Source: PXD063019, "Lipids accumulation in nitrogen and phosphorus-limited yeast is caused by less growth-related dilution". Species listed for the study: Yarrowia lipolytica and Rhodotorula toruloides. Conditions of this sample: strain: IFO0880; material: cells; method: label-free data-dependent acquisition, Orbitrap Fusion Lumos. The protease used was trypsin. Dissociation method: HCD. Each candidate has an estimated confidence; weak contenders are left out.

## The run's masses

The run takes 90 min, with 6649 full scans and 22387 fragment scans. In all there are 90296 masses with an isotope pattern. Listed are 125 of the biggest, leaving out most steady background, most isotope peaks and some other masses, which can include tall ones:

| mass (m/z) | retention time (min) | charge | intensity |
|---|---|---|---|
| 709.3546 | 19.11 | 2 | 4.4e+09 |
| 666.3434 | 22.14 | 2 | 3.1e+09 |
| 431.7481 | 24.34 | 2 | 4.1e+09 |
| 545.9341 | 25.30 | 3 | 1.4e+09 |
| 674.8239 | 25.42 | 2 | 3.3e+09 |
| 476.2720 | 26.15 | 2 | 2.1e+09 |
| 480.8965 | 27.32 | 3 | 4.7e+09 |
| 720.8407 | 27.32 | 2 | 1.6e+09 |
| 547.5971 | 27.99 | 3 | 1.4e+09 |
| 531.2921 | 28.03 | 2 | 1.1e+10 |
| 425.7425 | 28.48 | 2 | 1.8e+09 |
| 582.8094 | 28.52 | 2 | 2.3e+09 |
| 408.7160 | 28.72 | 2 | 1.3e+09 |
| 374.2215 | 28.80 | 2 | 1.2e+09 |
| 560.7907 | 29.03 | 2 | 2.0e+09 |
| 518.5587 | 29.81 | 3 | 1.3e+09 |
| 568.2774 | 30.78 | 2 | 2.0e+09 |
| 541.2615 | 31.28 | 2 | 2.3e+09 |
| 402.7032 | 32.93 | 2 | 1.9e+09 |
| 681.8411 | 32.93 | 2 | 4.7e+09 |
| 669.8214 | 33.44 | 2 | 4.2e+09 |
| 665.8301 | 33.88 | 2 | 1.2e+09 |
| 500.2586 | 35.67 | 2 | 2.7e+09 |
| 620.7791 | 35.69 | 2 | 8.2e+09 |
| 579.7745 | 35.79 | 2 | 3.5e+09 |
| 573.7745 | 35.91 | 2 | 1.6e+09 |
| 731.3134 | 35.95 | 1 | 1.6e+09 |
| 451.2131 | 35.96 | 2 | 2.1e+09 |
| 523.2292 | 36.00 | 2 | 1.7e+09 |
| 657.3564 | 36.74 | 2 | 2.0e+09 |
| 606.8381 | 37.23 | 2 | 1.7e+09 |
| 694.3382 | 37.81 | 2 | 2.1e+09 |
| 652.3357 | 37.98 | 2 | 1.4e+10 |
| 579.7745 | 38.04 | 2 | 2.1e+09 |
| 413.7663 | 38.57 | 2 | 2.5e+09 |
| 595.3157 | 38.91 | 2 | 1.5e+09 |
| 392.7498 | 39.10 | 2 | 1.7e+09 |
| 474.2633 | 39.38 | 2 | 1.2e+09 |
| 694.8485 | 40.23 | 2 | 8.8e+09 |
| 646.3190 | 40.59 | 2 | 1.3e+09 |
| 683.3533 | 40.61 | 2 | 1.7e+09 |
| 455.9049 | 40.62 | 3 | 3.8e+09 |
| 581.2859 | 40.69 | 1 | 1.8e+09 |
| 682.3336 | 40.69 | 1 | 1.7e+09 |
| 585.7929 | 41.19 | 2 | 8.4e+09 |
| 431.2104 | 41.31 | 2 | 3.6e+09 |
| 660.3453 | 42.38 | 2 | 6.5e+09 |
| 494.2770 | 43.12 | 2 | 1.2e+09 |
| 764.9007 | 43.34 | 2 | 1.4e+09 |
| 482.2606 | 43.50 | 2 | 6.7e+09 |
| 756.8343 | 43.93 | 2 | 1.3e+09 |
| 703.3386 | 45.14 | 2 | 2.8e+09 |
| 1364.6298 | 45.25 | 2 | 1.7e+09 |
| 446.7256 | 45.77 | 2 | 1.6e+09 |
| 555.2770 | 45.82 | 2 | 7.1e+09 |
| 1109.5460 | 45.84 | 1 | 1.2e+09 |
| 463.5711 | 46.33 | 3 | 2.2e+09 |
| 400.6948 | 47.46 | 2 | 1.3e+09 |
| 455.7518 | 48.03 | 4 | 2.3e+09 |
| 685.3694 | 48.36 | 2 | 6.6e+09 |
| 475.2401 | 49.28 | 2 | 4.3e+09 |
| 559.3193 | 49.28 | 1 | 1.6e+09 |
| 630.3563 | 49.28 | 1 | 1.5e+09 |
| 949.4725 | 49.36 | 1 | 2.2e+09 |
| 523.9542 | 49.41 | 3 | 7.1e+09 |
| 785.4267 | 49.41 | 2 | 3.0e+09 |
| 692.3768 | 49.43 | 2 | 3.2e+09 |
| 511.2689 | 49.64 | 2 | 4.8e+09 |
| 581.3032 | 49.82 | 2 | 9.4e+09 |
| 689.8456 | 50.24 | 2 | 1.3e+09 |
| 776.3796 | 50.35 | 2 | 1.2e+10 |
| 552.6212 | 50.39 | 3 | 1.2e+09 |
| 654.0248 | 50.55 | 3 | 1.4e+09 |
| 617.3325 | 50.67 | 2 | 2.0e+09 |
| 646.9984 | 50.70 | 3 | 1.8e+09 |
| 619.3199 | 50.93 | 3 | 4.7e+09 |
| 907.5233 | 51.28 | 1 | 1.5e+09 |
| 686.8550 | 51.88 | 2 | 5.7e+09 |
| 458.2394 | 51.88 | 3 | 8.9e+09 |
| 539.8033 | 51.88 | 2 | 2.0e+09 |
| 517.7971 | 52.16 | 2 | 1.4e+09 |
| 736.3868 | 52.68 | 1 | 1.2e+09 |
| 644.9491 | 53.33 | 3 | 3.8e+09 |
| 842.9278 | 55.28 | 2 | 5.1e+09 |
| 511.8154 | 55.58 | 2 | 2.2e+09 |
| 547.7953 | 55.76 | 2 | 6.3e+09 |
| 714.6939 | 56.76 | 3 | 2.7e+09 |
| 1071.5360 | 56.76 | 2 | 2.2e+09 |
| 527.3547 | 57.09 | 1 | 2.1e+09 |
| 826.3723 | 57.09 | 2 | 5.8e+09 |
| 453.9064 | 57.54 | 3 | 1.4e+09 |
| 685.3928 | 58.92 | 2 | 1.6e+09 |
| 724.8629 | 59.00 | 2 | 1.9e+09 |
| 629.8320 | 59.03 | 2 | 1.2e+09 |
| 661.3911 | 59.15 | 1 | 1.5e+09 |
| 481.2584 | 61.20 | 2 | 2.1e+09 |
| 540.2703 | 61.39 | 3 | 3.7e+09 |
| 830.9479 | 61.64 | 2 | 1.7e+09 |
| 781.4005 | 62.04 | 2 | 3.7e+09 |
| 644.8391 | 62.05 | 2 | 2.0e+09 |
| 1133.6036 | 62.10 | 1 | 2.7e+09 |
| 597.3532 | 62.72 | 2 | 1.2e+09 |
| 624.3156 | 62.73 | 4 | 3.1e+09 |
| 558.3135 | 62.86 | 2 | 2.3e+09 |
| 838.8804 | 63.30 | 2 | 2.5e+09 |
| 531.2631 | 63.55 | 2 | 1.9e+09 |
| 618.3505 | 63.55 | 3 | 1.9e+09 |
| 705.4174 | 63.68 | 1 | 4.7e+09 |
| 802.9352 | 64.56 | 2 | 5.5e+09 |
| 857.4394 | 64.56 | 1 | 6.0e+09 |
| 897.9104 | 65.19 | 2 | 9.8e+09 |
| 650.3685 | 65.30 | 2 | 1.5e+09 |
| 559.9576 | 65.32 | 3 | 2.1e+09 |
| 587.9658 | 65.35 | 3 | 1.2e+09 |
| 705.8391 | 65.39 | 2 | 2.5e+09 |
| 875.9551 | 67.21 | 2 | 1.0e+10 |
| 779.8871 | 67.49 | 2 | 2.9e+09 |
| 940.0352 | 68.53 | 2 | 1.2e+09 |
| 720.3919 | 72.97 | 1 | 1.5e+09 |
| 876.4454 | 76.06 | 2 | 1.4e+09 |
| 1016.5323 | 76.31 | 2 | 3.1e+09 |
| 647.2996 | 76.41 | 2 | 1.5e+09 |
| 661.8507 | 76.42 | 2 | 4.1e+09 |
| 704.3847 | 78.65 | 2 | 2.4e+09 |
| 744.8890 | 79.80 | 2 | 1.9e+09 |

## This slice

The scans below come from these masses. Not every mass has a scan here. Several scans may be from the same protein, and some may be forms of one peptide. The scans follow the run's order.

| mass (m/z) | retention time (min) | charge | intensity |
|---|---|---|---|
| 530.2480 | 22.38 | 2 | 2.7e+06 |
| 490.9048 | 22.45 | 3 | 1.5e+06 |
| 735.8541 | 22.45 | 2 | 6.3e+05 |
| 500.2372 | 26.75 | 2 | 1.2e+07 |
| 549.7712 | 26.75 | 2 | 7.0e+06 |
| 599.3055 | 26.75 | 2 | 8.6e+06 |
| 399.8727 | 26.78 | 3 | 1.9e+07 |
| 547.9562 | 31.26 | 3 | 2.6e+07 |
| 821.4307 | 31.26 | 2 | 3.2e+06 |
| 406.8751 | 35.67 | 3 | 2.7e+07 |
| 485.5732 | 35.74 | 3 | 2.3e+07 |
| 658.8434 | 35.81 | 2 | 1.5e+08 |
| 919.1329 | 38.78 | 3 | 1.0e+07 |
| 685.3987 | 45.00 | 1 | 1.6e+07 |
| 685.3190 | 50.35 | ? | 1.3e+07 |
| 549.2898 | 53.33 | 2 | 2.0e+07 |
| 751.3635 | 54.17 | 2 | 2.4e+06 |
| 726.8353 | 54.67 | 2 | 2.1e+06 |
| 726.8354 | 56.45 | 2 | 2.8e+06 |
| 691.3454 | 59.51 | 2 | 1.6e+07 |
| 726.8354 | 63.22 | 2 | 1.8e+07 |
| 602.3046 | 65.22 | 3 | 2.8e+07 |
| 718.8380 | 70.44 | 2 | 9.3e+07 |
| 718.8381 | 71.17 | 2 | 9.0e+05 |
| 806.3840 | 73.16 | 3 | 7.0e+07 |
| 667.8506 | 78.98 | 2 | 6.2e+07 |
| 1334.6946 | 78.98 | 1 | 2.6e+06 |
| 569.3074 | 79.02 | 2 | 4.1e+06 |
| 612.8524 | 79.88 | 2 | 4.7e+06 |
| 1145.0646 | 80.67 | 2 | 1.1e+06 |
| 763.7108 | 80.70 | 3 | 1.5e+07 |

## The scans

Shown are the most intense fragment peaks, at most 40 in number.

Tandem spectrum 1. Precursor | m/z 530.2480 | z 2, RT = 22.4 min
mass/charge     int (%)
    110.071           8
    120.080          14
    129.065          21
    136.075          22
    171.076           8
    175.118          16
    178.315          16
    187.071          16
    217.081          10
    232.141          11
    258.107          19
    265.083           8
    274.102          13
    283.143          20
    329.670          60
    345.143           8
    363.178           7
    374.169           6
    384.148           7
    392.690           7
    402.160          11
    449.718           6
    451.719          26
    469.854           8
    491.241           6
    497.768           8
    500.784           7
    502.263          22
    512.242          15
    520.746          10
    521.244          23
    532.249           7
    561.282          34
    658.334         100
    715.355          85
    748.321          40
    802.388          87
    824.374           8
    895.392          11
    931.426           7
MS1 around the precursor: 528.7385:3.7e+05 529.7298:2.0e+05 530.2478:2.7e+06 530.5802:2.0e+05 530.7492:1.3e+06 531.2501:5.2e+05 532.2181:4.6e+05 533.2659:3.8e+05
Peak identities: 175.12 -> y1 +R, 232.14 -> y2 +G, 363.18 -> y3 +M, 561.28 -> y5 +PT, 658.33 -> y6 +P, 329.67 -> y6²⁺, 715.36 -> y7 +G, 802.39 -> y8 +S, 931.43 -> y9 +E, 129.07 -> b2 +AG, 258.11 -> b3 +E, 345.14 -> b4 +S, 402.16 -> b5 +G, 392.69 -> y8-H2O²⁺, 384.15 -> b5-H2O, 374.17 -> a5, 521.24 -> parent-H2O²⁺, 187.07 -> int(GE), 217.08 -> int(ES), 274.10 -> int(GES)
Candidate: AGESGPPTMGR
Confidence: 99%

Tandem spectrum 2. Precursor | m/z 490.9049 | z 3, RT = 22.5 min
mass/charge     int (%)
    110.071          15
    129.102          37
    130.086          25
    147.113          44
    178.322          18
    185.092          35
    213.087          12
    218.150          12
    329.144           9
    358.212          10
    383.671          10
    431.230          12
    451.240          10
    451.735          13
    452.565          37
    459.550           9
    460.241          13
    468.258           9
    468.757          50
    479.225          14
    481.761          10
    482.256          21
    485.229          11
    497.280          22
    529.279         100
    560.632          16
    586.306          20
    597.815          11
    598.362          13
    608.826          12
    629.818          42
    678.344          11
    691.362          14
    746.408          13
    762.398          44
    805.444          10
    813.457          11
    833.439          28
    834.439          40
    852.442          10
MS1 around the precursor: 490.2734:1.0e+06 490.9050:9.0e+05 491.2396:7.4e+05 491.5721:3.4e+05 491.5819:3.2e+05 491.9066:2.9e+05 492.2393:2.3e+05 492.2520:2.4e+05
Peak identities: 147.11 -> y1 +K, 358.21 -> y3 +PN, 813.46 -> y7, 529.28 -> y9²⁺ +PM[+15.9949], 586.31 -> y10²⁺ +N, 629.82 -> y11²⁺ +S, 678.34 -> y12²⁺ +P, 452.57 -> y12³⁺, 213.09 -> b2 +DP, 129.10 -> y1-H2O, 130.09 -> y1-NH3, 497.28 -> y9-CH4SO²⁺, 597.82 -> y11-CH4SO²⁺, 185.09 -> a2, 485.23 -> parent-NH3³⁺
Candidate: DPSNPM[+15.9949]GLREPNK
Confidence: 99%

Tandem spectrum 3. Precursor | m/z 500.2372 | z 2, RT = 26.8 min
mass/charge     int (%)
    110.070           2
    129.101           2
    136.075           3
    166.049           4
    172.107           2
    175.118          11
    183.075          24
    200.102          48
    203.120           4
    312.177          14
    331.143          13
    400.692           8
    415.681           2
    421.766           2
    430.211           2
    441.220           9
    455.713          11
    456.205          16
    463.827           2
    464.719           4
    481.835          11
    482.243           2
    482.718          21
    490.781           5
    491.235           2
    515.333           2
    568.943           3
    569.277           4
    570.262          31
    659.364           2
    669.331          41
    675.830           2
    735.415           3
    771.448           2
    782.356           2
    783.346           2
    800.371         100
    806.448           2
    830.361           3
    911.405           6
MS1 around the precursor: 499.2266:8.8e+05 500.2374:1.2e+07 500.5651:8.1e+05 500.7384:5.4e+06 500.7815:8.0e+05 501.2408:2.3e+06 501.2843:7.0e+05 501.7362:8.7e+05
Peak identities: 175.12 -> y1 +R, 312.18 -> y2 +H, 441.22 -> y3 +E, 570.26 -> y4 +E, 669.33 -> y5 +V, 800.37 -> y6 +M, 400.69 -> y6²⁺, 464.72 -> y7²⁺ +Q, 200.10 -> b2 +AQ, 331.14 -> b3 +M, 430.21 -> b4 +V, 782.36 -> y6-H2O, 783.35 -> y6-NH3, 911.41 -> y7-NH3, 455.71 -> y7-H2O²⁺, 456.21 -> y7-NH3²⁺, 183.08 -> b2-NH3, 172.11 -> a2, 491.24 -> parent-H2O²⁺, 110.07 -> immonium H
Candidate: AQMVEEHR
Confidence: 99%

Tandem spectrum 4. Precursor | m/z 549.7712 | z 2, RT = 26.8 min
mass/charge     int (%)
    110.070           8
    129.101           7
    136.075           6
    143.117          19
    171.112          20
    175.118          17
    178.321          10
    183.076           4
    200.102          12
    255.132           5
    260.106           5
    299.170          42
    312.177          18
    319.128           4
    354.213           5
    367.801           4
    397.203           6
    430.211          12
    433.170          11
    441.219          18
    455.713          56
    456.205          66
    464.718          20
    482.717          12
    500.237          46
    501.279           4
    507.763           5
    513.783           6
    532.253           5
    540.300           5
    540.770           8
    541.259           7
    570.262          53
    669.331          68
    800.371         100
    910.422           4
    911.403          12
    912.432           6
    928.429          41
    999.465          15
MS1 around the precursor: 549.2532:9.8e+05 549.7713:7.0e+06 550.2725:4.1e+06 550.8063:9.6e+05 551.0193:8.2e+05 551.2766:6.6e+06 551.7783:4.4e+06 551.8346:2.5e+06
Compared with scan 3, the neutral mass is about 99.07 Da heavier. The two peak together, so the shorter may have broken off the longer in the ion source. Recurring here: that scan's y1, y2, y3, y4, y5, y6 and y7²⁺. Shifted by that mass: scan 3's b2 to 299.17 (b3 here), b3 to 430.21 (b4 here).
Peak identities: 175.12 -> y1 +R, 312.18 -> y2 +H, 441.22 -> y3 +E, 570.26 -> y4 +E, 669.33 -> y5 +V, 800.37 -> y6 +M, 928.43 -> y7 +Q, 464.72 -> y7²⁺, 999.47 -> y8 +A, 500.24 -> y8²⁺, 171.11 -> b2 +VA, 299.17 -> b3 +Q, 430.21 -> b4 +M, 910.42 -> y7-H2O, 911.40 -> y7-NH3, 455.71 -> y7-H2O²⁺, 456.21 -> y7-NH3²⁺, 143.12 -> a2, 540.77 -> parent-H2O²⁺, 541.26 -> parent-NH3²⁺, 200.10 -> int(AQ), 260.11 -> int(QM), 110.07 -> immonium H
Candidate: VAQMVEEHR
Confidence: 99%

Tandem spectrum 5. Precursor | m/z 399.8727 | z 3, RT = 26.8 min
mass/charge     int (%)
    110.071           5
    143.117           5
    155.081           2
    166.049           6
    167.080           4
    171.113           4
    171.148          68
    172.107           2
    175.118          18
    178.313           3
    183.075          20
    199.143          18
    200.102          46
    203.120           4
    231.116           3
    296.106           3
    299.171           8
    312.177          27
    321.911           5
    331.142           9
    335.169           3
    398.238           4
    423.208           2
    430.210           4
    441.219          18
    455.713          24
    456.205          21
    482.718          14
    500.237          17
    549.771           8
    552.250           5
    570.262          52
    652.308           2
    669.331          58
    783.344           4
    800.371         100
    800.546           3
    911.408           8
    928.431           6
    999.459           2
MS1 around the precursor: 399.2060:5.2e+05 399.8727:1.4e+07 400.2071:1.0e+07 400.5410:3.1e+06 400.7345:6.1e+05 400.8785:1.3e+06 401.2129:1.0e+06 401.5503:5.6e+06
Compared with scan 4, this peptide measures about 99.07 Da heavier. Shared peaks include that scan's y2, y3, y4, y5, y6, y7, y8 and y8²⁺. Moved by the same mass: scan 4's b3 to 398.24 (b4 here).
Peak identities: 175.12 -> y1 +R, 312.18 -> y2 +H, 441.22 -> y3 +E, 570.26 -> y4 +E, 669.33 -> y5 +V, 335.17 -> y5²⁺, 800.37 -> y6 +M, 928.43 -> y7 +Q, 999.46 -> y8 +A, 500.24 -> y8²⁺, 549.77 -> y9²⁺ +V, 199.14 -> b2 +VV, 398.24 -> b4 +AQ, 423.21 -> y3-H2O, 552.25 -> y4-H2O, 652.31 -> y5-NH3, 783.34 -> y6-NH3, 911.41 -> y7-NH3, 455.71 -> y7-H2O²⁺, 456.21 -> y7-NH3²⁺, 171.15 -> a2, 143.12 -> int(VA-CO), 171.11 -> int(VA), 172.11 -> int(AQ-CO), 200.10 -> int(AQ), 203.12 -> int(MV-CO), 231.12 -> int(MV), 299.17 -> int(VAQ), 331.14 -> int(AQM), 430.21 -> int(VAQM), 110.07 -> immonium H
Candidate: VVAQMVEEHR
Confidence: 99%

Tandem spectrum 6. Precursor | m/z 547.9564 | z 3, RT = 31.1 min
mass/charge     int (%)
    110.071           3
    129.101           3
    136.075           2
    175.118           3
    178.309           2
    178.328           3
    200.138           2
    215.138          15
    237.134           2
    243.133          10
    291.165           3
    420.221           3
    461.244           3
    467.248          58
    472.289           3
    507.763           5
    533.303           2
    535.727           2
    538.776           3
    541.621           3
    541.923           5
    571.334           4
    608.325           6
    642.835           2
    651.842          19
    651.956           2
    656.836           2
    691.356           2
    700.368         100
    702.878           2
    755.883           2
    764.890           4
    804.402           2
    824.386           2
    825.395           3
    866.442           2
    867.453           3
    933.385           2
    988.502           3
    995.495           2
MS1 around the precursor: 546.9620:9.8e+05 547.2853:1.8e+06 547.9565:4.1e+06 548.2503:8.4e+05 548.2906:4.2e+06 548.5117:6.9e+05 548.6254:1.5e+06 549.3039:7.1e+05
Peak identities: 175.12 -> y1 +R, 420.22 -> y4 +SAS, 533.30 -> y5 +L, 988.50 -> y10, 608.33 -> y12²⁺ +AR, 651.84 -> y13²⁺ +S, 700.37 -> y14²⁺ +P, 467.25 -> y14³⁺, 764.89 -> y15²⁺ +E, 243.13 -> b2 +IE, 642.84 -> y13-H2O²⁺, 691.36 -> y14-H2O²⁺, 755.88 -> y15-H2O²⁺, 215.14 -> a2
Candidate: IEPSARPPSSSLSASR
Confidence: 99%

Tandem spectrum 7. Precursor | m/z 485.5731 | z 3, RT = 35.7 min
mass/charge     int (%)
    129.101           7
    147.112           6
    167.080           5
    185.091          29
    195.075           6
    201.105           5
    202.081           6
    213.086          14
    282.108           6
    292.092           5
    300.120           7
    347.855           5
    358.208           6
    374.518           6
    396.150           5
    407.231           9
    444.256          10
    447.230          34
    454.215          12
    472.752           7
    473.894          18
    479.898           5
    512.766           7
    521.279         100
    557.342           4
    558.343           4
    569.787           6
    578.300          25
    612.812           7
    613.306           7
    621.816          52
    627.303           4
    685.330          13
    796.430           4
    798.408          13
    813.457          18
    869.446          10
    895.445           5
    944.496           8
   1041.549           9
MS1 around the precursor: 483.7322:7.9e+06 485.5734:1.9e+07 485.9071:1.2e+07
Against scan 2, this peptide measures about 16.00 Da lighter. The peaks in common include that scan's b2, y1, y3 and y7. Moved by the same mass, divided by the ion's charge: that scan's y9²⁺ to 521.28, y10²⁺ to 578.30, y11²⁺ to 621.82, y12³⁺ to 447.23.
Peak identities: 147.11 -> y1 +K, 358.21 -> y3 +PN, 813.46 -> y7, 407.23 -> y7²⁺, 944.50 -> y8 +M, 472.75 -> y8²⁺, 1041.55 -> y9 +P, 521.28 -> y9²⁺, 578.30 -> y10²⁺ +N, 621.82 -> y11²⁺ +S, 447.23 -> y12³⁺ +P, 213.09 -> b2 +DP, 300.12 -> b3 +S, 129.10 -> y1-H2O, 796.43 -> y7-NH3, 512.77 -> y9-NH3²⁺, 569.79 -> y10-NH3²⁺, 612.81 -> y11-H2O²⁺, 613.31 -> y11-NH3²⁺, 195.08 -> b2-H2O, 282.11 -> b3-H2O, 396.15 -> b4-H2O, 185.09 -> a2, 479.90 -> parent-NH3³⁺, 202.08 -> int(SN)
Candidate: DPSNPMGLREPNK
Confidence: 99%

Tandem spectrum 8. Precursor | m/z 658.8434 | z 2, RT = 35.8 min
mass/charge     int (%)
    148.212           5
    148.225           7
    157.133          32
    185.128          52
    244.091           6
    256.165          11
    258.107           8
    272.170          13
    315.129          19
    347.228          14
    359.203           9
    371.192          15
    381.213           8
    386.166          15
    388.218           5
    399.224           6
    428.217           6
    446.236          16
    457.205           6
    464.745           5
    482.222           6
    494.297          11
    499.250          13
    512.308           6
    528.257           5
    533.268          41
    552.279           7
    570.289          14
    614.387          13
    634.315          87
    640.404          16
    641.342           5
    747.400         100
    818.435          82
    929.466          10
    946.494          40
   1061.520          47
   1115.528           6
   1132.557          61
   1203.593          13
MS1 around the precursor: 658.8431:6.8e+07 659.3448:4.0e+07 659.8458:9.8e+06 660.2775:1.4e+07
Peak identities: 272.17 -> y2 +PR, 359.20 -> y3 +S, 446.24 -> y4 +S, 533.27 -> y5 +S, 634.32 -> y6 +T, 747.40 -> y7 +L, 818.44 -> y8 +A, 946.49 -> y9 +Q, 1061.52 -> y10 +D, 1132.56 -> y11 +A, 1203.59 -> y12 +A, 185.13 -> b2 +LA, 256.17 -> b3 +A, 371.19 -> b4 +D, 499.25 -> b5 +Q, 570.29 -> b6 +A, 929.47 -> y9-NH3, 464.75 -> y9-H2O²⁺, 1115.53 -> y11-NH3, 482.22 -> b5-NH3, 552.28 -> b6-H2O, 157.13 -> a2, 244.09 -> int(DQ), 258.11 -> int(AAD), 315.13 -> int(ADQ), 386.17 -> int(AADQ)
Candidate: LAADQALTSSSPR
Confidence: 99%

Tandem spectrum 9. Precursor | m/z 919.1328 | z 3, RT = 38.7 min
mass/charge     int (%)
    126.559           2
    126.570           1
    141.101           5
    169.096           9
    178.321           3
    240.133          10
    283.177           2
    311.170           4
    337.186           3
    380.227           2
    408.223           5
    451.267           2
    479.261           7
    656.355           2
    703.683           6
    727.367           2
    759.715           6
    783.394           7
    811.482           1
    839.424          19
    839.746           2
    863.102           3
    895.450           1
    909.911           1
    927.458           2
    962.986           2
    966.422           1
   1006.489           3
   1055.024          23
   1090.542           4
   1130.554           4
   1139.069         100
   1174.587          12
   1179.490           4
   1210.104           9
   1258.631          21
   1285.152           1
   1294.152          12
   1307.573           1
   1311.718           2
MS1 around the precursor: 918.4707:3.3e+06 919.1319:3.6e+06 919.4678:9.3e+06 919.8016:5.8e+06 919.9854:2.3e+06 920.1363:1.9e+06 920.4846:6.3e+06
Peak identities: 811.48 -> y7, 1311.72 -> y11, 656.36 -> y11²⁺, 927.46 -> y16²⁺, 962.99 -> y17²⁺ +A, 1006.49 -> y18²⁺ +S, 1055.02 -> y19²⁺ +P, 1090.54 -> y20²⁺ +A, 1139.07 -> y21²⁺ +P, 1174.59 -> y22²⁺ +A, 1210.10 -> y23²⁺ +A, 1258.63 -> y24²⁺ +P, 839.42 -> y24³⁺, 1294.15 -> y25²⁺ +A, 863.10 -> y25³⁺, 895.45 -> y26³⁺ +P, 169.10 -> b2 +AP, 240.13 -> b3 +A, 337.19 -> b4 +P, 408.22 -> b5 +A, 479.26 -> b6 +A, 1130.55 -> y21-NH3²⁺, 1285.15 -> y25-H2O²⁺, 141.10 -> a2, 380.23 -> a5, 451.27 -> a6, 311.17 -> int(APAA)
Candidate: APAPAAPAPSAQQNGDSERQPLLQGQR
Confidence: 90%

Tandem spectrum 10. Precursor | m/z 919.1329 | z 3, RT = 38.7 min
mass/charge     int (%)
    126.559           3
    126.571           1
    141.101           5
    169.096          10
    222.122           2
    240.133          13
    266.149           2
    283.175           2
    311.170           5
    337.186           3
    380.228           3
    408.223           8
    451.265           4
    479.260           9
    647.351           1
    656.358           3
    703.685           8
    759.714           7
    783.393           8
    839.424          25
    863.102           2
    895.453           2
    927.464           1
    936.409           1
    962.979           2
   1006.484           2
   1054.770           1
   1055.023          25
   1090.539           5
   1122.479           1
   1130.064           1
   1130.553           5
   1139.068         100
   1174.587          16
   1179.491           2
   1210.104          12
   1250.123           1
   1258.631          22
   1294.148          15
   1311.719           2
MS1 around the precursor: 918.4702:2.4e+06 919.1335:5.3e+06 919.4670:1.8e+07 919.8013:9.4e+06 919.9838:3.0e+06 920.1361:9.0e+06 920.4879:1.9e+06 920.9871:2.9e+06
The same precursor as scan 9 and at about the same time. The peaks in common include that scan's y21²⁺, y22²⁺, y23²⁺, y24²⁺, y24³⁺, y25²⁺, y25³⁺ and y26³⁺.
Peak identities: 1311.72 -> y11, 656.36 -> y11²⁺, 927.46 -> y16²⁺, 962.98 -> y17²⁺ +A, 1055.02 -> y19²⁺ +PS, 1090.54 -> y20²⁺ +A, 1139.07 -> y21²⁺ +P, 1174.59 -> y22²⁺ +A, 1210.10 -> y23²⁺ +A, 1258.63 -> y24²⁺ +P, 839.42 -> y24³⁺, 1294.15 -> y25²⁺ +A, 863.10 -> y25³⁺, 895.45 -> y26³⁺ +P, 169.10 -> b2 +AP, 240.13 -> b3 +A, 337.19 -> b4 +P, 408.22 -> b5 +A, 479.26 -> b6 +A, 647.35 -> b8 +PA, 1130.06 -> y21-H2O²⁺, 1130.55 -> y21-NH3²⁺, 1250.12 -> y24-NH3²⁺, 222.12 -> b3-H2O, 141.10 -> a2, 380.23 -> a5, 451.27 -> a6, 266.15 -> int(PAP), 311.17 -> int(APAA)
Candidate: APAPAAPAPSAQQNGDSERQPLLQGQR
Confidence: 90%

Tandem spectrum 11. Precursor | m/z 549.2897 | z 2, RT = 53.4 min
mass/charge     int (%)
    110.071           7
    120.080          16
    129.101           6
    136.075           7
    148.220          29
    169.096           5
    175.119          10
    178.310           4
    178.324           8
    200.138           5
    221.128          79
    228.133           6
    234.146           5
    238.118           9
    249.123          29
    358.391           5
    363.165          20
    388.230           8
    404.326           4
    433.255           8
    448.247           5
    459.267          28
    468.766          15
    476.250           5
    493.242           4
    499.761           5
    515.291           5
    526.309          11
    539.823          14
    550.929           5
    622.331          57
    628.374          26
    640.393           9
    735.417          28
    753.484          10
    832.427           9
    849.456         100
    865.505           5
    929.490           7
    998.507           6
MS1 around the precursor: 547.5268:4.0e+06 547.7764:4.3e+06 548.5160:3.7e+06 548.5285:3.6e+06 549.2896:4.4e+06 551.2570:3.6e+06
Peak identities: 175.12 -> y1 +R, 388.23 -> y3 +NV, 459.27 -> y4 +A, 622.33 -> y5 +Y, 735.42 -> y6 +L, 849.46 -> y7 +N, 249.12 -> b2 +TF, 363.17 -> b3 +N, 476.25 -> b4 +L, 832.43 -> y7-NH3, 221.13 -> a2, 200.14 -> int(NL-CO), 228.13 -> int(NL), 120.08 -> immonium F, 136.08 -> immonium Y
Candidate: TFNLYANVR
Confidence: 99%

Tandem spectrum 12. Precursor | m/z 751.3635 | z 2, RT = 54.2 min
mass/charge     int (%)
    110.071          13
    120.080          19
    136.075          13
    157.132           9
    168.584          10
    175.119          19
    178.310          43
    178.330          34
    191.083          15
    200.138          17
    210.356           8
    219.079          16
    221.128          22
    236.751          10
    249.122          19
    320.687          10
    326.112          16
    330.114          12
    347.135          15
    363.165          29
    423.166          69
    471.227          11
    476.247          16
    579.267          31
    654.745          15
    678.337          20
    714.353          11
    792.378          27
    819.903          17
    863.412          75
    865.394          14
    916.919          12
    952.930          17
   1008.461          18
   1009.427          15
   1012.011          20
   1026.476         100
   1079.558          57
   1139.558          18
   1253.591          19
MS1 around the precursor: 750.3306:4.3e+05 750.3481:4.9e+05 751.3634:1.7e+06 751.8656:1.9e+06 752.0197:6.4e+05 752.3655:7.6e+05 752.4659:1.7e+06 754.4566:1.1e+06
Relative to scan 11, the neutral mass is about 404.15 Da heavier. Recurring here: that scan's b2, b3, b4 and y1. Moved by the same mass: scan 11's y3 to 792.38 (y6 here), y4 to 863.41 (y7 here), y5 to 1026.48 (y8 here), y6 to 1139.56 (y9 here), y7 to 1253.59 (y10 here).
Peak identities: 175.12 -> y1 +R, 326.11 -> y2 +C[+47.9847], 423.17 -> y3 +P, 579.27 -> y4 +R, 678.34 -> y5 +V, 792.38 -> y6 +N, 863.41 -> y7 +A, 1026.48 -> y8 +Y, 1139.56 -> y9 +L, 1253.59 -> y10 +N, 249.12 -> b2 +TF, 363.17 -> b3 +N, 476.25 -> b4 +L, 1079.56 -> b9, 221.13 -> a2, 120.08 -> immonium F, 136.08 -> immonium Y
Candidate: TFNLYANVRPC[+47.9847]R
Confidence: 90%

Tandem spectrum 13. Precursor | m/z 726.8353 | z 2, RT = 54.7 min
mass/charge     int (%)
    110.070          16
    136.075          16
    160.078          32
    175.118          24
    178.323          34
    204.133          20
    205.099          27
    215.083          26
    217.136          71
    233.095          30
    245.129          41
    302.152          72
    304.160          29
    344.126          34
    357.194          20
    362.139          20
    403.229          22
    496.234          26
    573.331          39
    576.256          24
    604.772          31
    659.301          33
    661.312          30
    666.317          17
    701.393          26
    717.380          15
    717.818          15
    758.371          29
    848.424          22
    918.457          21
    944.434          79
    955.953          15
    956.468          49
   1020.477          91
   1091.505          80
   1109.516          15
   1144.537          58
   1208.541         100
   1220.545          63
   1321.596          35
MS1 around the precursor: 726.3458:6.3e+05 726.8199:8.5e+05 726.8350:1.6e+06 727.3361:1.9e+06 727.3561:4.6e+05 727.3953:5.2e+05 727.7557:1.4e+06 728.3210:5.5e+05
Peak identities: 175.12 -> y1 +R, 304.16 -> y2 +E, 403.23 -> y3 +V, 573.33 -> y5 +GL, 701.39 -> y6 +Q, 848.42 -> y7 +M[+15.9949], 1020.48 -> y9 +GD, 576.26 -> y10²⁺ +M, 1208.54 -> y11 +G, 604.77 -> y11²⁺, 661.31 -> y12²⁺ +L, 245.13 -> b2 +ML, 302.15 -> b3 +G, 1144.54 -> y11-CH4SO, 217.14 -> a2, 717.82 -> parent-H2O²⁺
Candidate: MLGMGDM[+15.9949]QGLVER
Confidence: 99%
Probably mixed in: MTEFGEVYYEGK (2+, m/z 726.82): 204.13 -> y2, 233.10 -> b2, 362.14 -> b3, 496.23 -> y4, 659.30 -> y5, 758.37 -> y6, 944.43 -> y8, 1091.51 -> y9, 1220.55 -> y10, 1321.60 -> y11

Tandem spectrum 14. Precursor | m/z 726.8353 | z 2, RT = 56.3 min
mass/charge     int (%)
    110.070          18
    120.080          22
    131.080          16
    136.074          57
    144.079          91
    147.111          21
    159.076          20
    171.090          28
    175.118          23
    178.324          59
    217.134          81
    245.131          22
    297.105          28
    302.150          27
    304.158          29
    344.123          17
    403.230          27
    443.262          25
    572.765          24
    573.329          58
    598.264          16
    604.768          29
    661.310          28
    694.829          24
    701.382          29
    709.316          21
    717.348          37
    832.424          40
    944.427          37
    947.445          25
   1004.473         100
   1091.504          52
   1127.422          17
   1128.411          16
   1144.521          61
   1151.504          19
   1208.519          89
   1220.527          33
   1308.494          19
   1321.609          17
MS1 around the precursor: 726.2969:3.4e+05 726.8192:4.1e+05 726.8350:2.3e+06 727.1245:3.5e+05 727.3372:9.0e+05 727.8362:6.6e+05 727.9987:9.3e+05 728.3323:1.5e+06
Same precursor as scan 13, but 2 min later. A modification may sit on another residue here, which would move the fragments between the two sites. Shared peaks include that scan's y1, y2, y3, y5, y6, y11, y11²⁺ and y12²⁺.
Peak identities: 175.12 -> y1 +R, 304.16 -> y2 +E, 403.23 -> y3 +V, 573.33 -> y5 +GL, 701.38 -> y6 +Q, 832.42 -> y7 +M, 947.45 -> y8 +D, 1004.47 -> y9 +G, 1151.50 -> y10 +M[+15.9949], 1208.52 -> y11 +G, 604.77 -> y11²⁺, 1321.61 -> y12 +L, 661.31 -> y12²⁺, 245.13 -> b2 +ML, 302.15 -> b3 +G, 1144.52 -> y11-CH4SO, 572.77 -> y11-CH4SO²⁺, 217.13 -> a2, 694.83 -> parent-CH4SO²⁺
Candidate: MLGM[+15.9949]GDMQGLVER
Confidence: 99%

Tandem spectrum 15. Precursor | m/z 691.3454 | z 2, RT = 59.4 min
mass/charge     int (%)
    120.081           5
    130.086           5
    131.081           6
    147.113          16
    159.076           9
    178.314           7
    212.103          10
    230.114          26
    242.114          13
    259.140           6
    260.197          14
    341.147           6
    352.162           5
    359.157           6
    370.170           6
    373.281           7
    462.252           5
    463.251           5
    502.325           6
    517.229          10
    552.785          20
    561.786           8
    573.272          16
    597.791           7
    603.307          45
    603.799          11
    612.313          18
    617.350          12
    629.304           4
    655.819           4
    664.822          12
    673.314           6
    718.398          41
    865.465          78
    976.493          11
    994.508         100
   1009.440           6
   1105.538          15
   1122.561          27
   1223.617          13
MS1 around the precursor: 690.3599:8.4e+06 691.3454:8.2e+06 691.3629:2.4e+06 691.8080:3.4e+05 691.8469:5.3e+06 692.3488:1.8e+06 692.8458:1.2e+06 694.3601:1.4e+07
Peak identities: 147.11 -> y1 +K, 260.20 -> y2 +L, 373.28 -> y3 +I, 502.33 -> y4 +E, 617.35 -> y5 +D, 718.40 -> y6 +T, 865.47 -> y7 +F, 994.51 -> y8 +Q[+0.9840], 1122.56 -> y9 +Q, 561.79 -> y9²⁺, 1223.62 -> y10 +T, 612.31 -> y10²⁺, 655.82 -> y11²⁺ +S, 159.08 -> b2 +AS, 517.23 -> b5 +TQQ[+0.9840], 130.09 -> y1-NH3, 976.49 -> y8-H2O, 1105.54 -> y9-NH3, 552.79 -> y9-H2O²⁺, 603.31 -> y10-H2O²⁺, 603.80 -> y10-NH3²⁺, 242.11 -> b3-H2O, 370.17 -> b4-H2O, 131.08 -> a2, 212.10 -> int(TQ-H2O), 230.11 -> int(TQ), 341.15 -> int(TQQ[+0.9840]-H2O), 359.16 -> int(TQQ[+0.9840]), 120.08 -> immonium F
Candidate: ASTQQ[+0.9840]FTDEILK
Confidence: 99%

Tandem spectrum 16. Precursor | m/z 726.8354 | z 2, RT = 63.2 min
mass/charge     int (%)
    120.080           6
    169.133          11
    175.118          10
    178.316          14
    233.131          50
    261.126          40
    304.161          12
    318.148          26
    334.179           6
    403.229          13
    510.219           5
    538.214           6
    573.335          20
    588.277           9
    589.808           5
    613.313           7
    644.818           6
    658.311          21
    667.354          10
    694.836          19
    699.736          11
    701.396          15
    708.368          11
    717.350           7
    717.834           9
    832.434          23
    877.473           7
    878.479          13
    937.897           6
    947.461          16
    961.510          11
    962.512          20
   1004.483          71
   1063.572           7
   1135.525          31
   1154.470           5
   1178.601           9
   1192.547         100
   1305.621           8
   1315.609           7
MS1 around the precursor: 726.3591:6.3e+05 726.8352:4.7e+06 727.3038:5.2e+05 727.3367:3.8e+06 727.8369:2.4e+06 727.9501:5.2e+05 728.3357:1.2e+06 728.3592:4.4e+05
Same precursor as scan 13, but 9 min later. A modification may sit on another residue here, which would move the fragments between the two sites. Recurring here: scan 13's y1, y2, y3, y5 and y6.
Peak identities: 175.12 -> y1 +R, 304.16 -> y2 +E, 403.23 -> y3 +V, 573.34 -> y5 +GL, 701.40 -> y6 +Q, 832.43 -> y7 +M, 947.46 -> y8 +D, 1004.48 -> y9 +G, 1135.53 -> y10 +M, 1192.55 -> y11 +G, 1305.62 -> y12 +L, 261.13 -> b2 +M[+15.9949]L, 318.15 -> b3 +G, 233.13 -> a2, 694.84 -> parent-CH4SO²⁺, 717.83 -> parent-H2O²⁺
Candidate: M[+15.9949]LGMGDMQGLVER
Confidence: 99%

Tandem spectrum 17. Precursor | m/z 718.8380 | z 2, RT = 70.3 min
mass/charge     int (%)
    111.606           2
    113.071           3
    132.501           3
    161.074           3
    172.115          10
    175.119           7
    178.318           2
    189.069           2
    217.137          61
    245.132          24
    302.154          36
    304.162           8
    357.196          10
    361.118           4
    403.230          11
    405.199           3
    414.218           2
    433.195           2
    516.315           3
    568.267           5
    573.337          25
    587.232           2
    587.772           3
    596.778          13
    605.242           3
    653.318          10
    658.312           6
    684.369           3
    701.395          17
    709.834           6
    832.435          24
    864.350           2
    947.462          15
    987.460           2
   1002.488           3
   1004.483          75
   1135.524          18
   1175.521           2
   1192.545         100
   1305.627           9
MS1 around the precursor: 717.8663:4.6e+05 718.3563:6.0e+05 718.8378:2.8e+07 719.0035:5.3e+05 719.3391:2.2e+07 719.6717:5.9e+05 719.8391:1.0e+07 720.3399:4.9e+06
Against scan 13, the neutral mass is about 15.99 Da lighter. The peaks in common include that scan's b2, b3, y1, y2, y3, y5 and y6. Moved by the same mass, divided by the ion's charge: that scan's y7 to 832.44, y9 to 1004.48, y10²⁺ to 568.27, y11 to 1192.55, y11²⁺ to 596.78.
Peak identities: 175.12 -> y1 +R, 304.16 -> y2 +E, 403.23 -> y3 +V, 516.32 -> y4 +L, 573.34 -> y5 +G, 701.40 -> y6 +Q, 832.44 -> y7 +M, 947.46 -> y8 +D, 1004.48 -> y9 +G, 1135.52 -> y10 +M, 568.27 -> y10²⁺, 1192.55 -> y11 +G, 596.78 -> y11²⁺, 1305.63 -> y12 +L, 653.32 -> y12²⁺, 245.13 -> b2 +ML, 302.15 -> b3 +G, 433.20 -> b4 +M, 605.24 -> b6 +GD, 864.35 -> b8 +MQ, 684.37 -> y6-NH3, 987.46 -> y9-NH3, 1175.52 -> y11-NH3, 587.77 -> y11-H2O²⁺, 587.23 -> b6-H2O, 217.14 -> a2, 405.20 -> a4, 709.83 -> parent-H2O²⁺, 161.07 -> int(GM-CO), 189.07 -> int(GM), 361.12 -> int(GMGD)
Candidate: MLGMGDMQGLVER
Confidence: 99%

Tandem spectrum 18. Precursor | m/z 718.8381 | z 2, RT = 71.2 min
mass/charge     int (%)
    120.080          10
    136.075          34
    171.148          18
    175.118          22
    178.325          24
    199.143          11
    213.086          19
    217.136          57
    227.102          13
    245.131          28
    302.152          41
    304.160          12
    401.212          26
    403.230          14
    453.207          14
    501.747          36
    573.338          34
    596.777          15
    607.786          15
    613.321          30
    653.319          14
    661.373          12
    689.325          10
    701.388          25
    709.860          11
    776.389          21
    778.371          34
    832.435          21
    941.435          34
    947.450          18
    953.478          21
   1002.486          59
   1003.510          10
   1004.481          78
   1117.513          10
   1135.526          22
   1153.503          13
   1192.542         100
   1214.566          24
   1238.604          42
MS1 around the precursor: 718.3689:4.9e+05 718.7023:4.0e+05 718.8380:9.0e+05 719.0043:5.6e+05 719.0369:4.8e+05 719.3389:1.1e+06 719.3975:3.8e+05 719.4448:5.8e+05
The same precursor as scan 17. Recurring here: that scan's y6, y7, y8, y9, y10, y11, y11²⁺ and y12²⁺.
Peak identities: 175.12 -> y1 +R, 304.16 -> y2 +E, 403.23 -> y3 +V, 573.34 -> y5 +GL, 701.39 -> y6 +Q, 832.44 -> y7 +M, 947.45 -> y8 +D, 1004.48 -> y9 +G, 1135.53 -> y10 +M, 1192.54 -> y11 +G, 596.78 -> y11²⁺, 653.32 -> y12²⁺ +L, 245.13 -> b2 +ML, 302.15 -> b3 +G, 1117.51 -> y10-H2O, 217.14 -> a2
Candidate: MLGMGDMQGLVER
Confidence: 99%

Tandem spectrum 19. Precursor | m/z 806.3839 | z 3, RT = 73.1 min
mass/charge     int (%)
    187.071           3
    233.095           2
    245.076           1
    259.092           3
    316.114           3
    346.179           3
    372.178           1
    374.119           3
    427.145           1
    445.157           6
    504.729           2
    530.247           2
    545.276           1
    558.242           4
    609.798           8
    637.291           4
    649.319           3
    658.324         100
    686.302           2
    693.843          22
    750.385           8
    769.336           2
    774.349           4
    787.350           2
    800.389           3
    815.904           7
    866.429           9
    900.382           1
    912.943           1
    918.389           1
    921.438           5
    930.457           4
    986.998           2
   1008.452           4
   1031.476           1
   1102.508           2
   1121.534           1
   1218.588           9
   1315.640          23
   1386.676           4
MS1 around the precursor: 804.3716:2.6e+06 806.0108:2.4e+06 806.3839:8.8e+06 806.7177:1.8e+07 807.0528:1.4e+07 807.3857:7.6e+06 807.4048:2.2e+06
Peak identities: 637.29 -> y7, 774.35 -> y8 +H, 1008.45 -> y10 +SF, 504.73 -> y10²⁺, 1121.53 -> y11 +L, 1218.59 -> y12 +P, 609.80 -> y12²⁺, 1315.64 -> y13 +P, 658.32 -> y13²⁺, 1386.68 -> y14 +A, 693.84 -> y14²⁺, 750.39 -> y15²⁺ +L, 815.90 -> y16²⁺ +M, 866.43 -> y17²⁺ +T, 930.46 -> y18²⁺ +Q, 987.00 -> y19²⁺ +L, 187.07 -> b2 +AD, 316.11 -> b3 +E, 445.16 -> b4 +E, 558.24 -> b5 +L, 686.30 -> b6 +Q, 787.35 -> b7 +T, 918.39 -> b8 +M, 1031.48 -> b9 +L, 1102.51 -> b10 +A, 649.32 -> y13-H2O²⁺, 427.15 -> b4-H2O, 769.34 -> b7-H2O, 900.38 -> b8-H2O, 530.25 -> a5, 800.39 -> parent-H2O³⁺, 233.10 -> int(TM), 245.08 -> int(DE), 259.09 -> int(EE), 346.18 -> int(TML), 372.18 -> int(EEL), 374.12 -> int(DEE)
Candidate: ADEELQTMLAPPLSFHGSSSGSR
Confidence: 99%

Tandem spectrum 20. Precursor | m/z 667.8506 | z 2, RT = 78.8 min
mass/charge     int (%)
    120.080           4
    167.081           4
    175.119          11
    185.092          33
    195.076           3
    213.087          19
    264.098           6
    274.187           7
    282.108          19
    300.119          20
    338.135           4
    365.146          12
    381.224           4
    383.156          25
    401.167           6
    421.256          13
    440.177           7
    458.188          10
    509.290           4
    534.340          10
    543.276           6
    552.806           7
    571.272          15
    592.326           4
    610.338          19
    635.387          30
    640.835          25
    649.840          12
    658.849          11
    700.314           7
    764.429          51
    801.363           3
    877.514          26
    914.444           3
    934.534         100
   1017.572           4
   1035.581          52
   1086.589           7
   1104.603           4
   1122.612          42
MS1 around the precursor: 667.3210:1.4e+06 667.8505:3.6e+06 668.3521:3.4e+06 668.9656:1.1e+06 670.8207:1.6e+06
Peak identities: 175.12 -> y1 +R, 274.19 -> y2 +V, 421.26 -> y3 +F, 534.34 -> y4 +L, 635.39 -> y5 +T, 764.43 -> y6 +E, 877.51 -> y7 +L, 934.53 -> y8 +G, 1035.58 -> y9 +T, 1122.61 -> y10 +S, 610.34 -> y11²⁺ +P, 213.09 -> b2 +DP, 300.12 -> b3 +S, 401.17 -> b4 +T, 458.19 -> b5 +G, 571.27 -> b6 +L, 700.31 -> b7 +E, 801.36 -> b8 +T, 914.44 -> b9 +L, 1017.57 -> y9-H2O, 509.29 -> y9-H2O²⁺, 1104.60 -> y10-H2O, 552.81 -> y10-H2O²⁺, 195.08 -> b2-H2O, 282.11 -> b3-H2O, 383.16 -> b4-H2O, 440.18 -> b5-H2O, 185.09 -> a2, 543.28 -> a6, 658.85 -> parent-H2O²⁺, 120.08 -> immonium F
Candidate: DPSTGLETLFVR
Confidence: 99%

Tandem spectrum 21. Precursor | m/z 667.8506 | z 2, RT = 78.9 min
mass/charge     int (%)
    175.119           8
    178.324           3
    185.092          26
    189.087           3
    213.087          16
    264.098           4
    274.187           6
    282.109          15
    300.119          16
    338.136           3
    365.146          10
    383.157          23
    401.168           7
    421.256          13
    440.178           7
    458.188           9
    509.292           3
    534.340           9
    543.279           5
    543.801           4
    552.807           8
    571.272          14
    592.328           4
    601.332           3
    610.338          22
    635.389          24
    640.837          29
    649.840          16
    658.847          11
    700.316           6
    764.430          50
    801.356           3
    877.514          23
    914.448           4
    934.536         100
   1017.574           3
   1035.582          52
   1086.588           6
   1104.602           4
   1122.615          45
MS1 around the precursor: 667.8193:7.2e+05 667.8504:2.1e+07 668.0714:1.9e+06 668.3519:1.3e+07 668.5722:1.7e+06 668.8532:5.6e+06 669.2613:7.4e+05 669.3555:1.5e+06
The same precursor as scan 20 and at about the same time. Recurring here: that scan's y4, y5, y6, y7, y8, y9, y10 and y11²⁺.
Peak identities: 175.12 -> y1 +R, 274.19 -> y2 +V, 421.26 -> y3 +F, 534.34 -> y4 +L, 635.39 -> y5 +T, 764.43 -> y6 +E, 877.51 -> y7 +L, 934.54 -> y8 +G, 1035.58 -> y9 +T, 1122.62 -> y10 +S, 610.34 -> y11²⁺ +P, 213.09 -> b2 +DP, 300.12 -> b3 +S, 401.17 -> b4 +T, 458.19 -> b5 +G, 571.27 -> b6 +L, 700.32 -> b7 +E, 801.36 -> b8 +T, 914.45 -> b9 +L, 1017.57 -> y9-H2O, 509.29 -> y9-H2O²⁺, 1104.60 -> y10-H2O, 552.81 -> y10-H2O²⁺, 601.33 -> y11-H2O²⁺, 282.11 -> b3-H2O, 383.16 -> b4-H2O, 440.18 -> b5-H2O, 185.09 -> a2, 543.28 -> a6, 658.85 -> parent-H2O²⁺, 189.09 -> int(ST)
Candidate: DPSTGLETLFVR
Confidence: 99%

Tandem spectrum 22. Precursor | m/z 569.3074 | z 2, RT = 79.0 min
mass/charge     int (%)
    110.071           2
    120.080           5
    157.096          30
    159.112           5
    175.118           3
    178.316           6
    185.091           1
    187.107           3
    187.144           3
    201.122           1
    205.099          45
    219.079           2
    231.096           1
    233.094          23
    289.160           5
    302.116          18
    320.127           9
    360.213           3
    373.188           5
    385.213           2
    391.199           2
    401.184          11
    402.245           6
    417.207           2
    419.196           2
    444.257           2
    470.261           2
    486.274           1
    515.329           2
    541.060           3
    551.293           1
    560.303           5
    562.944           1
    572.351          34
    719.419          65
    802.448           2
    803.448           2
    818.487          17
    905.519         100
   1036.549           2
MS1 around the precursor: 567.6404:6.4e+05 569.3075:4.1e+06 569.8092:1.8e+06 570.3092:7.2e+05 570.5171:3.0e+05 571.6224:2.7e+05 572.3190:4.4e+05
Peak identities: 175.12 -> y1 +R, 289.16 -> y2 +N, 402.25 -> y3 +L, 515.33 -> y4 +L, 572.35 -> y5 +G, 719.42 -> y6 +F, 360.21 -> y6²⁺, 818.49 -> y7 +V, 905.52 -> y8 +S, 1036.55 -> y9 +M, 233.09 -> b2 +TM, 320.13 -> b3 +S, 419.20 -> b4 +V, 444.26 -> y8-H2O²⁺, 302.12 -> b3-H2O, 401.18 -> b4-H2O, 205.10 -> a2, 391.20 -> a4, 560.30 -> parent-H2O²⁺, 159.11 -> int(SV-CO), 187.11 -> int(SV), 219.08 -> int(MS), 120.08 -> immonium F
Candidate: TMSVFGLLNR
Confidence: 99%

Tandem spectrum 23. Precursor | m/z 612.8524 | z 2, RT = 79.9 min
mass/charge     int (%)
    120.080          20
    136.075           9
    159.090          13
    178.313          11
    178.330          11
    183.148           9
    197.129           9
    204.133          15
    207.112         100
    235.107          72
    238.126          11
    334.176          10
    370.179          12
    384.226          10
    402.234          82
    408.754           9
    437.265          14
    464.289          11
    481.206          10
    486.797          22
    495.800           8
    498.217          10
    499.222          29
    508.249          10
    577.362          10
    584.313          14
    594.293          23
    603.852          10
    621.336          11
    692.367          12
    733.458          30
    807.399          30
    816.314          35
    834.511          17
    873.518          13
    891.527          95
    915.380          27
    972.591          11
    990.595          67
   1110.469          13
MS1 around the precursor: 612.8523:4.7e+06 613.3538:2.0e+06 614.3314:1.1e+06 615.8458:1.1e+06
Peak identities: 204.13 -> y2 +GK, 464.29 -> y4 +FL, 577.36 -> y5 +L, 733.46 -> y7 +GV, 834.51 -> y8 +T, 891.53 -> y9 +G, 990.60 -> y10 +V, 495.80 -> y10²⁺, 235.11 -> b2 +SF, 334.18 -> b3 +V, 408.75 -> y8-H2O²⁺, 873.52 -> y9-H2O, 437.27 -> y9-H2O²⁺, 972.59 -> y10-H2O, 486.80 -> y10-H2O²⁺, 207.11 -> a2, 603.85 -> parent-H2O²⁺, 120.08 -> immonium F
Candidate: SFVGTGVLFLGK
Confidence: 99%

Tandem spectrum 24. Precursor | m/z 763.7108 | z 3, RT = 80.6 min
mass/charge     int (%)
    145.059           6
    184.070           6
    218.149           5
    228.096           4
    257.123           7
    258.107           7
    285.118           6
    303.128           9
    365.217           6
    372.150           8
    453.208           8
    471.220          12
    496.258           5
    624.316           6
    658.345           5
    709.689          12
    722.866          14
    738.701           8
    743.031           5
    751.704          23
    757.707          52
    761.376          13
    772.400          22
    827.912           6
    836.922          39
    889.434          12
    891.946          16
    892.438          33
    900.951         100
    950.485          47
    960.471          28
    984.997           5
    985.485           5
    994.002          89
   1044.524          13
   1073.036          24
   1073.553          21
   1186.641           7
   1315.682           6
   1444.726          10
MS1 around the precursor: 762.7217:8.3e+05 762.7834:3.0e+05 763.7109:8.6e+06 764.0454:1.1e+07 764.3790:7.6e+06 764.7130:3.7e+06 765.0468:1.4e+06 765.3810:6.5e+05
Peak identities: 218.15 -> y2 +AK, 365.22 -> y3 +F, 496.26 -> y4 +M, 624.32 -> y5 +Q, 761.38 -> y6 +H, 889.43 -> y7 +Q, 960.47 -> y8 +A, 1073.55 -> y9 +L, 1186.64 -> y10 +L, 1315.68 -> y11 +E, 658.35 -> y11²⁺, 1444.73 -> y12 +E, 722.87 -> y12²⁺, 772.40 -> y13²⁺ +V, 836.92 -> y14²⁺ +E, 900.95 -> y15²⁺ +Q, 950.49 -> y16²⁺ +V, 994.00 -> y17²⁺ +S, 1044.52 -> y18²⁺ +T, 1073.04 -> y19²⁺ +G, 145.06 -> b2 +GS, 303.13 -> b4 +GT, 827.91 -> y14-H2O²⁺, 891.95 -> y15-H2O²⁺, 892.44 -> y15-NH3²⁺, 985.00 -> y17-H2O²⁺, 985.49 -> y17-NH3²⁺, 184.07 -> b3-H2O, 285.12 -> b4-H2O, 372.15 -> b5-H2O, 471.22 -> b6-H2O, 757.71 -> parent-H2O³⁺, 258.11 -> int(QE)
Candidate: GSGTSVQEVEELLAQHQMFAK
Confidence: 99%

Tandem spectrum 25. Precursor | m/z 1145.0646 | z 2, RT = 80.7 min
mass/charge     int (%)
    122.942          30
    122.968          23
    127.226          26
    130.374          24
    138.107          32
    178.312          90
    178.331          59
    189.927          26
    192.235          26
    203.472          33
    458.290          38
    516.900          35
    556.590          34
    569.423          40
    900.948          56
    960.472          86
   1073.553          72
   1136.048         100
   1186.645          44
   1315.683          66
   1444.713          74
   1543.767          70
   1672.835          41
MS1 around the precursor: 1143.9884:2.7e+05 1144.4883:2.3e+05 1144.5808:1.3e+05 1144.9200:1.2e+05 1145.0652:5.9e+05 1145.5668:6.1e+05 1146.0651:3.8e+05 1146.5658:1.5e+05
Same neutral mass as scan 24, at another charge and at about the same time. Shared peaks include scan 24's y8, y9, y10, y11, y12 and y15²⁺.
Peak identities: 960.47 -> y8, 1073.55 -> y9 +L, 1186.65 -> y10 +L, 1315.68 -> y11 +E, 1444.71 -> y12 +E, 1543.77 -> y13 +V, 1672.84 -> y14 +E, 900.95 -> y15²⁺ +Q, 1136.05 -> parent-H2O²⁺
Candidate: GSGTSVQEVEELLAQHQMFAK
Confidence: 90%

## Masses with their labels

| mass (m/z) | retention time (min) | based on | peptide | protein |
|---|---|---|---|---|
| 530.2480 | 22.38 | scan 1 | AGESGPPTMGR | BY PROTMAP: gi|472582287|gb|EMS19979.1| vacuolar amino acid transporter 4 [Rhodosporidium toruloides NP11] gi|647400192|emb|CDR45461.1| RHTO0S11e00452g1_1 [Rhodosporidium toruloides] (A0A0K3CAM6) |
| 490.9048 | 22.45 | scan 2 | DPSNPM[+15.9949]GLREPNK | signal-recognition-particle GTPase (A0A0K3CGN9) |
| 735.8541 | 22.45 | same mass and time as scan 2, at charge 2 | DPSNPM[+15.9949]GLREPNK | signal-recognition-particle GTPase (A0A0K3CGN9) |
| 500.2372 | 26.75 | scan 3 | AQMVEEHR | Protein-serine/threonine kinase (A0A0K3CHW4) |
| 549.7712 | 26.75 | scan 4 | VAQMVEEHR | Protein-serine/threonine kinase (A0A0K3CHW4) |
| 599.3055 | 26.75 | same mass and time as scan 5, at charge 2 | VVAQMVEEHR | Protein-serine/threonine kinase (A0A0K3CHW4) |
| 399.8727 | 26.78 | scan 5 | VVAQMVEEHR | Protein-serine/threonine kinase (A0A0K3CHW4) |
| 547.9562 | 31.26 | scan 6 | IEPSARPPSSSLSASR | Protein-serine/threonine kinase (A0A0K3CHW4) |
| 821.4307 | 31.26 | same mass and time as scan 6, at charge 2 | IEPSARPPSSSLSASR | Protein-serine/threonine kinase (A0A0K3CHW4) |
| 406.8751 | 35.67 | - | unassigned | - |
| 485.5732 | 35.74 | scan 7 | DPSNPMGLREPNK | signal-recognition-particle GTPase (A0A0K3CGN9) |
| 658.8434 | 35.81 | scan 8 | LAADQALTSSSPR | BY PROTMAP: gi|472582287|gb|EMS19979.1| vacuolar amino acid transporter 4 [Rhodosporidium toruloides NP11] gi|647400192|emb|CDR45461.1| RHTO0S11e00452g1_1 [Rhodosporidium toruloides] (A0A0K3CAM6) |
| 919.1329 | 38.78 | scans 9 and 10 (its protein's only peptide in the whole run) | APAPAAPAPSAQQNGDSERQPLLQGQR | Putative MFS transporter (A0A2T0AHV8) (rests on one peptide) |
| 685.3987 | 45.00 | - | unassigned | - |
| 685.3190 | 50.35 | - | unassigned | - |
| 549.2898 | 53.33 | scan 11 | TFNLYANVR | Isocitrate dehydrogenase [NAD] subunit 2, mitochondrial (A0A061AFQ9) |
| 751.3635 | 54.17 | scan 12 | TFNLYANVRPC[+47.9847]R | Isocitrate dehydrogenase [NAD] subunit 2, mitochondrial (A0A061AFQ9) |
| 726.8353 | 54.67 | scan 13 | MLGMGDM[+15.9949]QGLVER | signal-recognition-particle GTPase (A0A0K3CGN9) |
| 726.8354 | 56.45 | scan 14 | MLGM[+15.9949]GDMQGLVER | signal-recognition-particle GTPase (A0A0K3CGN9) |
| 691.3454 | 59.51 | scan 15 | ASTQQ[+0.9840]FTDEILK | Isocitrate dehydrogenase [NAD] subunit 2, mitochondrial (A0A061AFQ9) |
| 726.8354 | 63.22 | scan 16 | M[+15.9949]LGMGDMQGLVER | signal-recognition-particle GTPase (A0A0K3CGN9) |
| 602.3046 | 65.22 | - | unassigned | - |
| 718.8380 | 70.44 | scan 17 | MLGMGDMQGLVER | signal-recognition-particle GTPase (A0A0K3CGN9) |
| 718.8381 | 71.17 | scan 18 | MLGMGDMQGLVER | signal-recognition-particle GTPase (A0A0K3CGN9) |
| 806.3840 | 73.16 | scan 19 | ADEELQTMLAPPLSFHGSSSGSR | Mitochondrial import inner membrane translocase subunit Tim21 (A0A0K3CSF6) |
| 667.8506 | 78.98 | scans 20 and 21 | DPSTGLETLFVR | Mitochondrial import inner membrane translocase subunit Tim21 (A0A0K3CSF6) |
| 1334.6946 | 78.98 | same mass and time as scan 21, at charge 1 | DPSTGLETLFVR | Mitochondrial import inner membrane translocase subunit Tim21 (A0A0K3CSF6) |
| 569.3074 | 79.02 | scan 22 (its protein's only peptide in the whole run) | TMSVFGLLNR | DNA mismatch repair protein MSH2 (A0A0K3CK95) (rests on one peptide) |
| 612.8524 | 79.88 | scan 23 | SFVGTGVLFLGK | BY PROTMAP: gi|472582287|gb|EMS19979.1| vacuolar amino acid transporter 4 [Rhodosporidium toruloides NP11] gi|647400192|emb|CDR45461.1| RHTO0S11e00452g1_1 [Rhodosporidium toruloides] (A0A0K3CAM6) |
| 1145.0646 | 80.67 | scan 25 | GSGTSVQEVEELLAQHQMFAK | signal-recognition-particle GTPase (A0A0K3CGN9) |
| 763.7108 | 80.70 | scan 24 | GSGTSVQEVEELLAQHQMFAK | signal-recognition-particle GTPase (A0A0K3CGN9) |

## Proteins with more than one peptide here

- Scans 1, 8 and 23: 3 peptides of BY PROTMAP: gi|472582287|gb|EMS19979.1| vacuolar amino acid transporter 4 [Rhodosporidium toruloides NP11] gi|647400192|emb|CDR45461.1| RHTO0S11e00452g1_1 [Rhodosporidium toruloides] (FGENESH: predicted gene_3.14, A0A0K3CAM6). These scans cover residues 111-123, 424-435 and 800-810 of its 815 residues.
- Scans 2, 7, 13, 14, 16, 17, 18, 24 and 25: 3 peptides of signal-recognition-particle GTPase (FGENESH: predicted gene_3.628, A0A0K3CGN9). These scans cover residues 309-321, 458-470 and 478-498 of its 612 residues.
- Scans 3, 4, 5 and 6: 4 peptides of Protein-serine/threonine kinase (FGENESH: predicted gene_5.182, A0A0K3CHW4). These scans cover residues 147-156 and 232-247 of its 510 residues.
- Scans 11, 12 and 15: 3 peptides of Isocitrate dehydrogenase [NAD] subunit 2, mitochondrial (RHTO0S_02e01750g, A0A061AFQ9). These scans cover residues 126-137 and 358-369 of its 371 residues.
- Scans 19, 20 and 21: 2 peptides of Mitochondrial import inner membrane translocase subunit Tim21 (FGENESH: predicted gene_17.174, A0A0K3CSF6). These scans cover residues 144-166 and 180-191 of its 381 residues.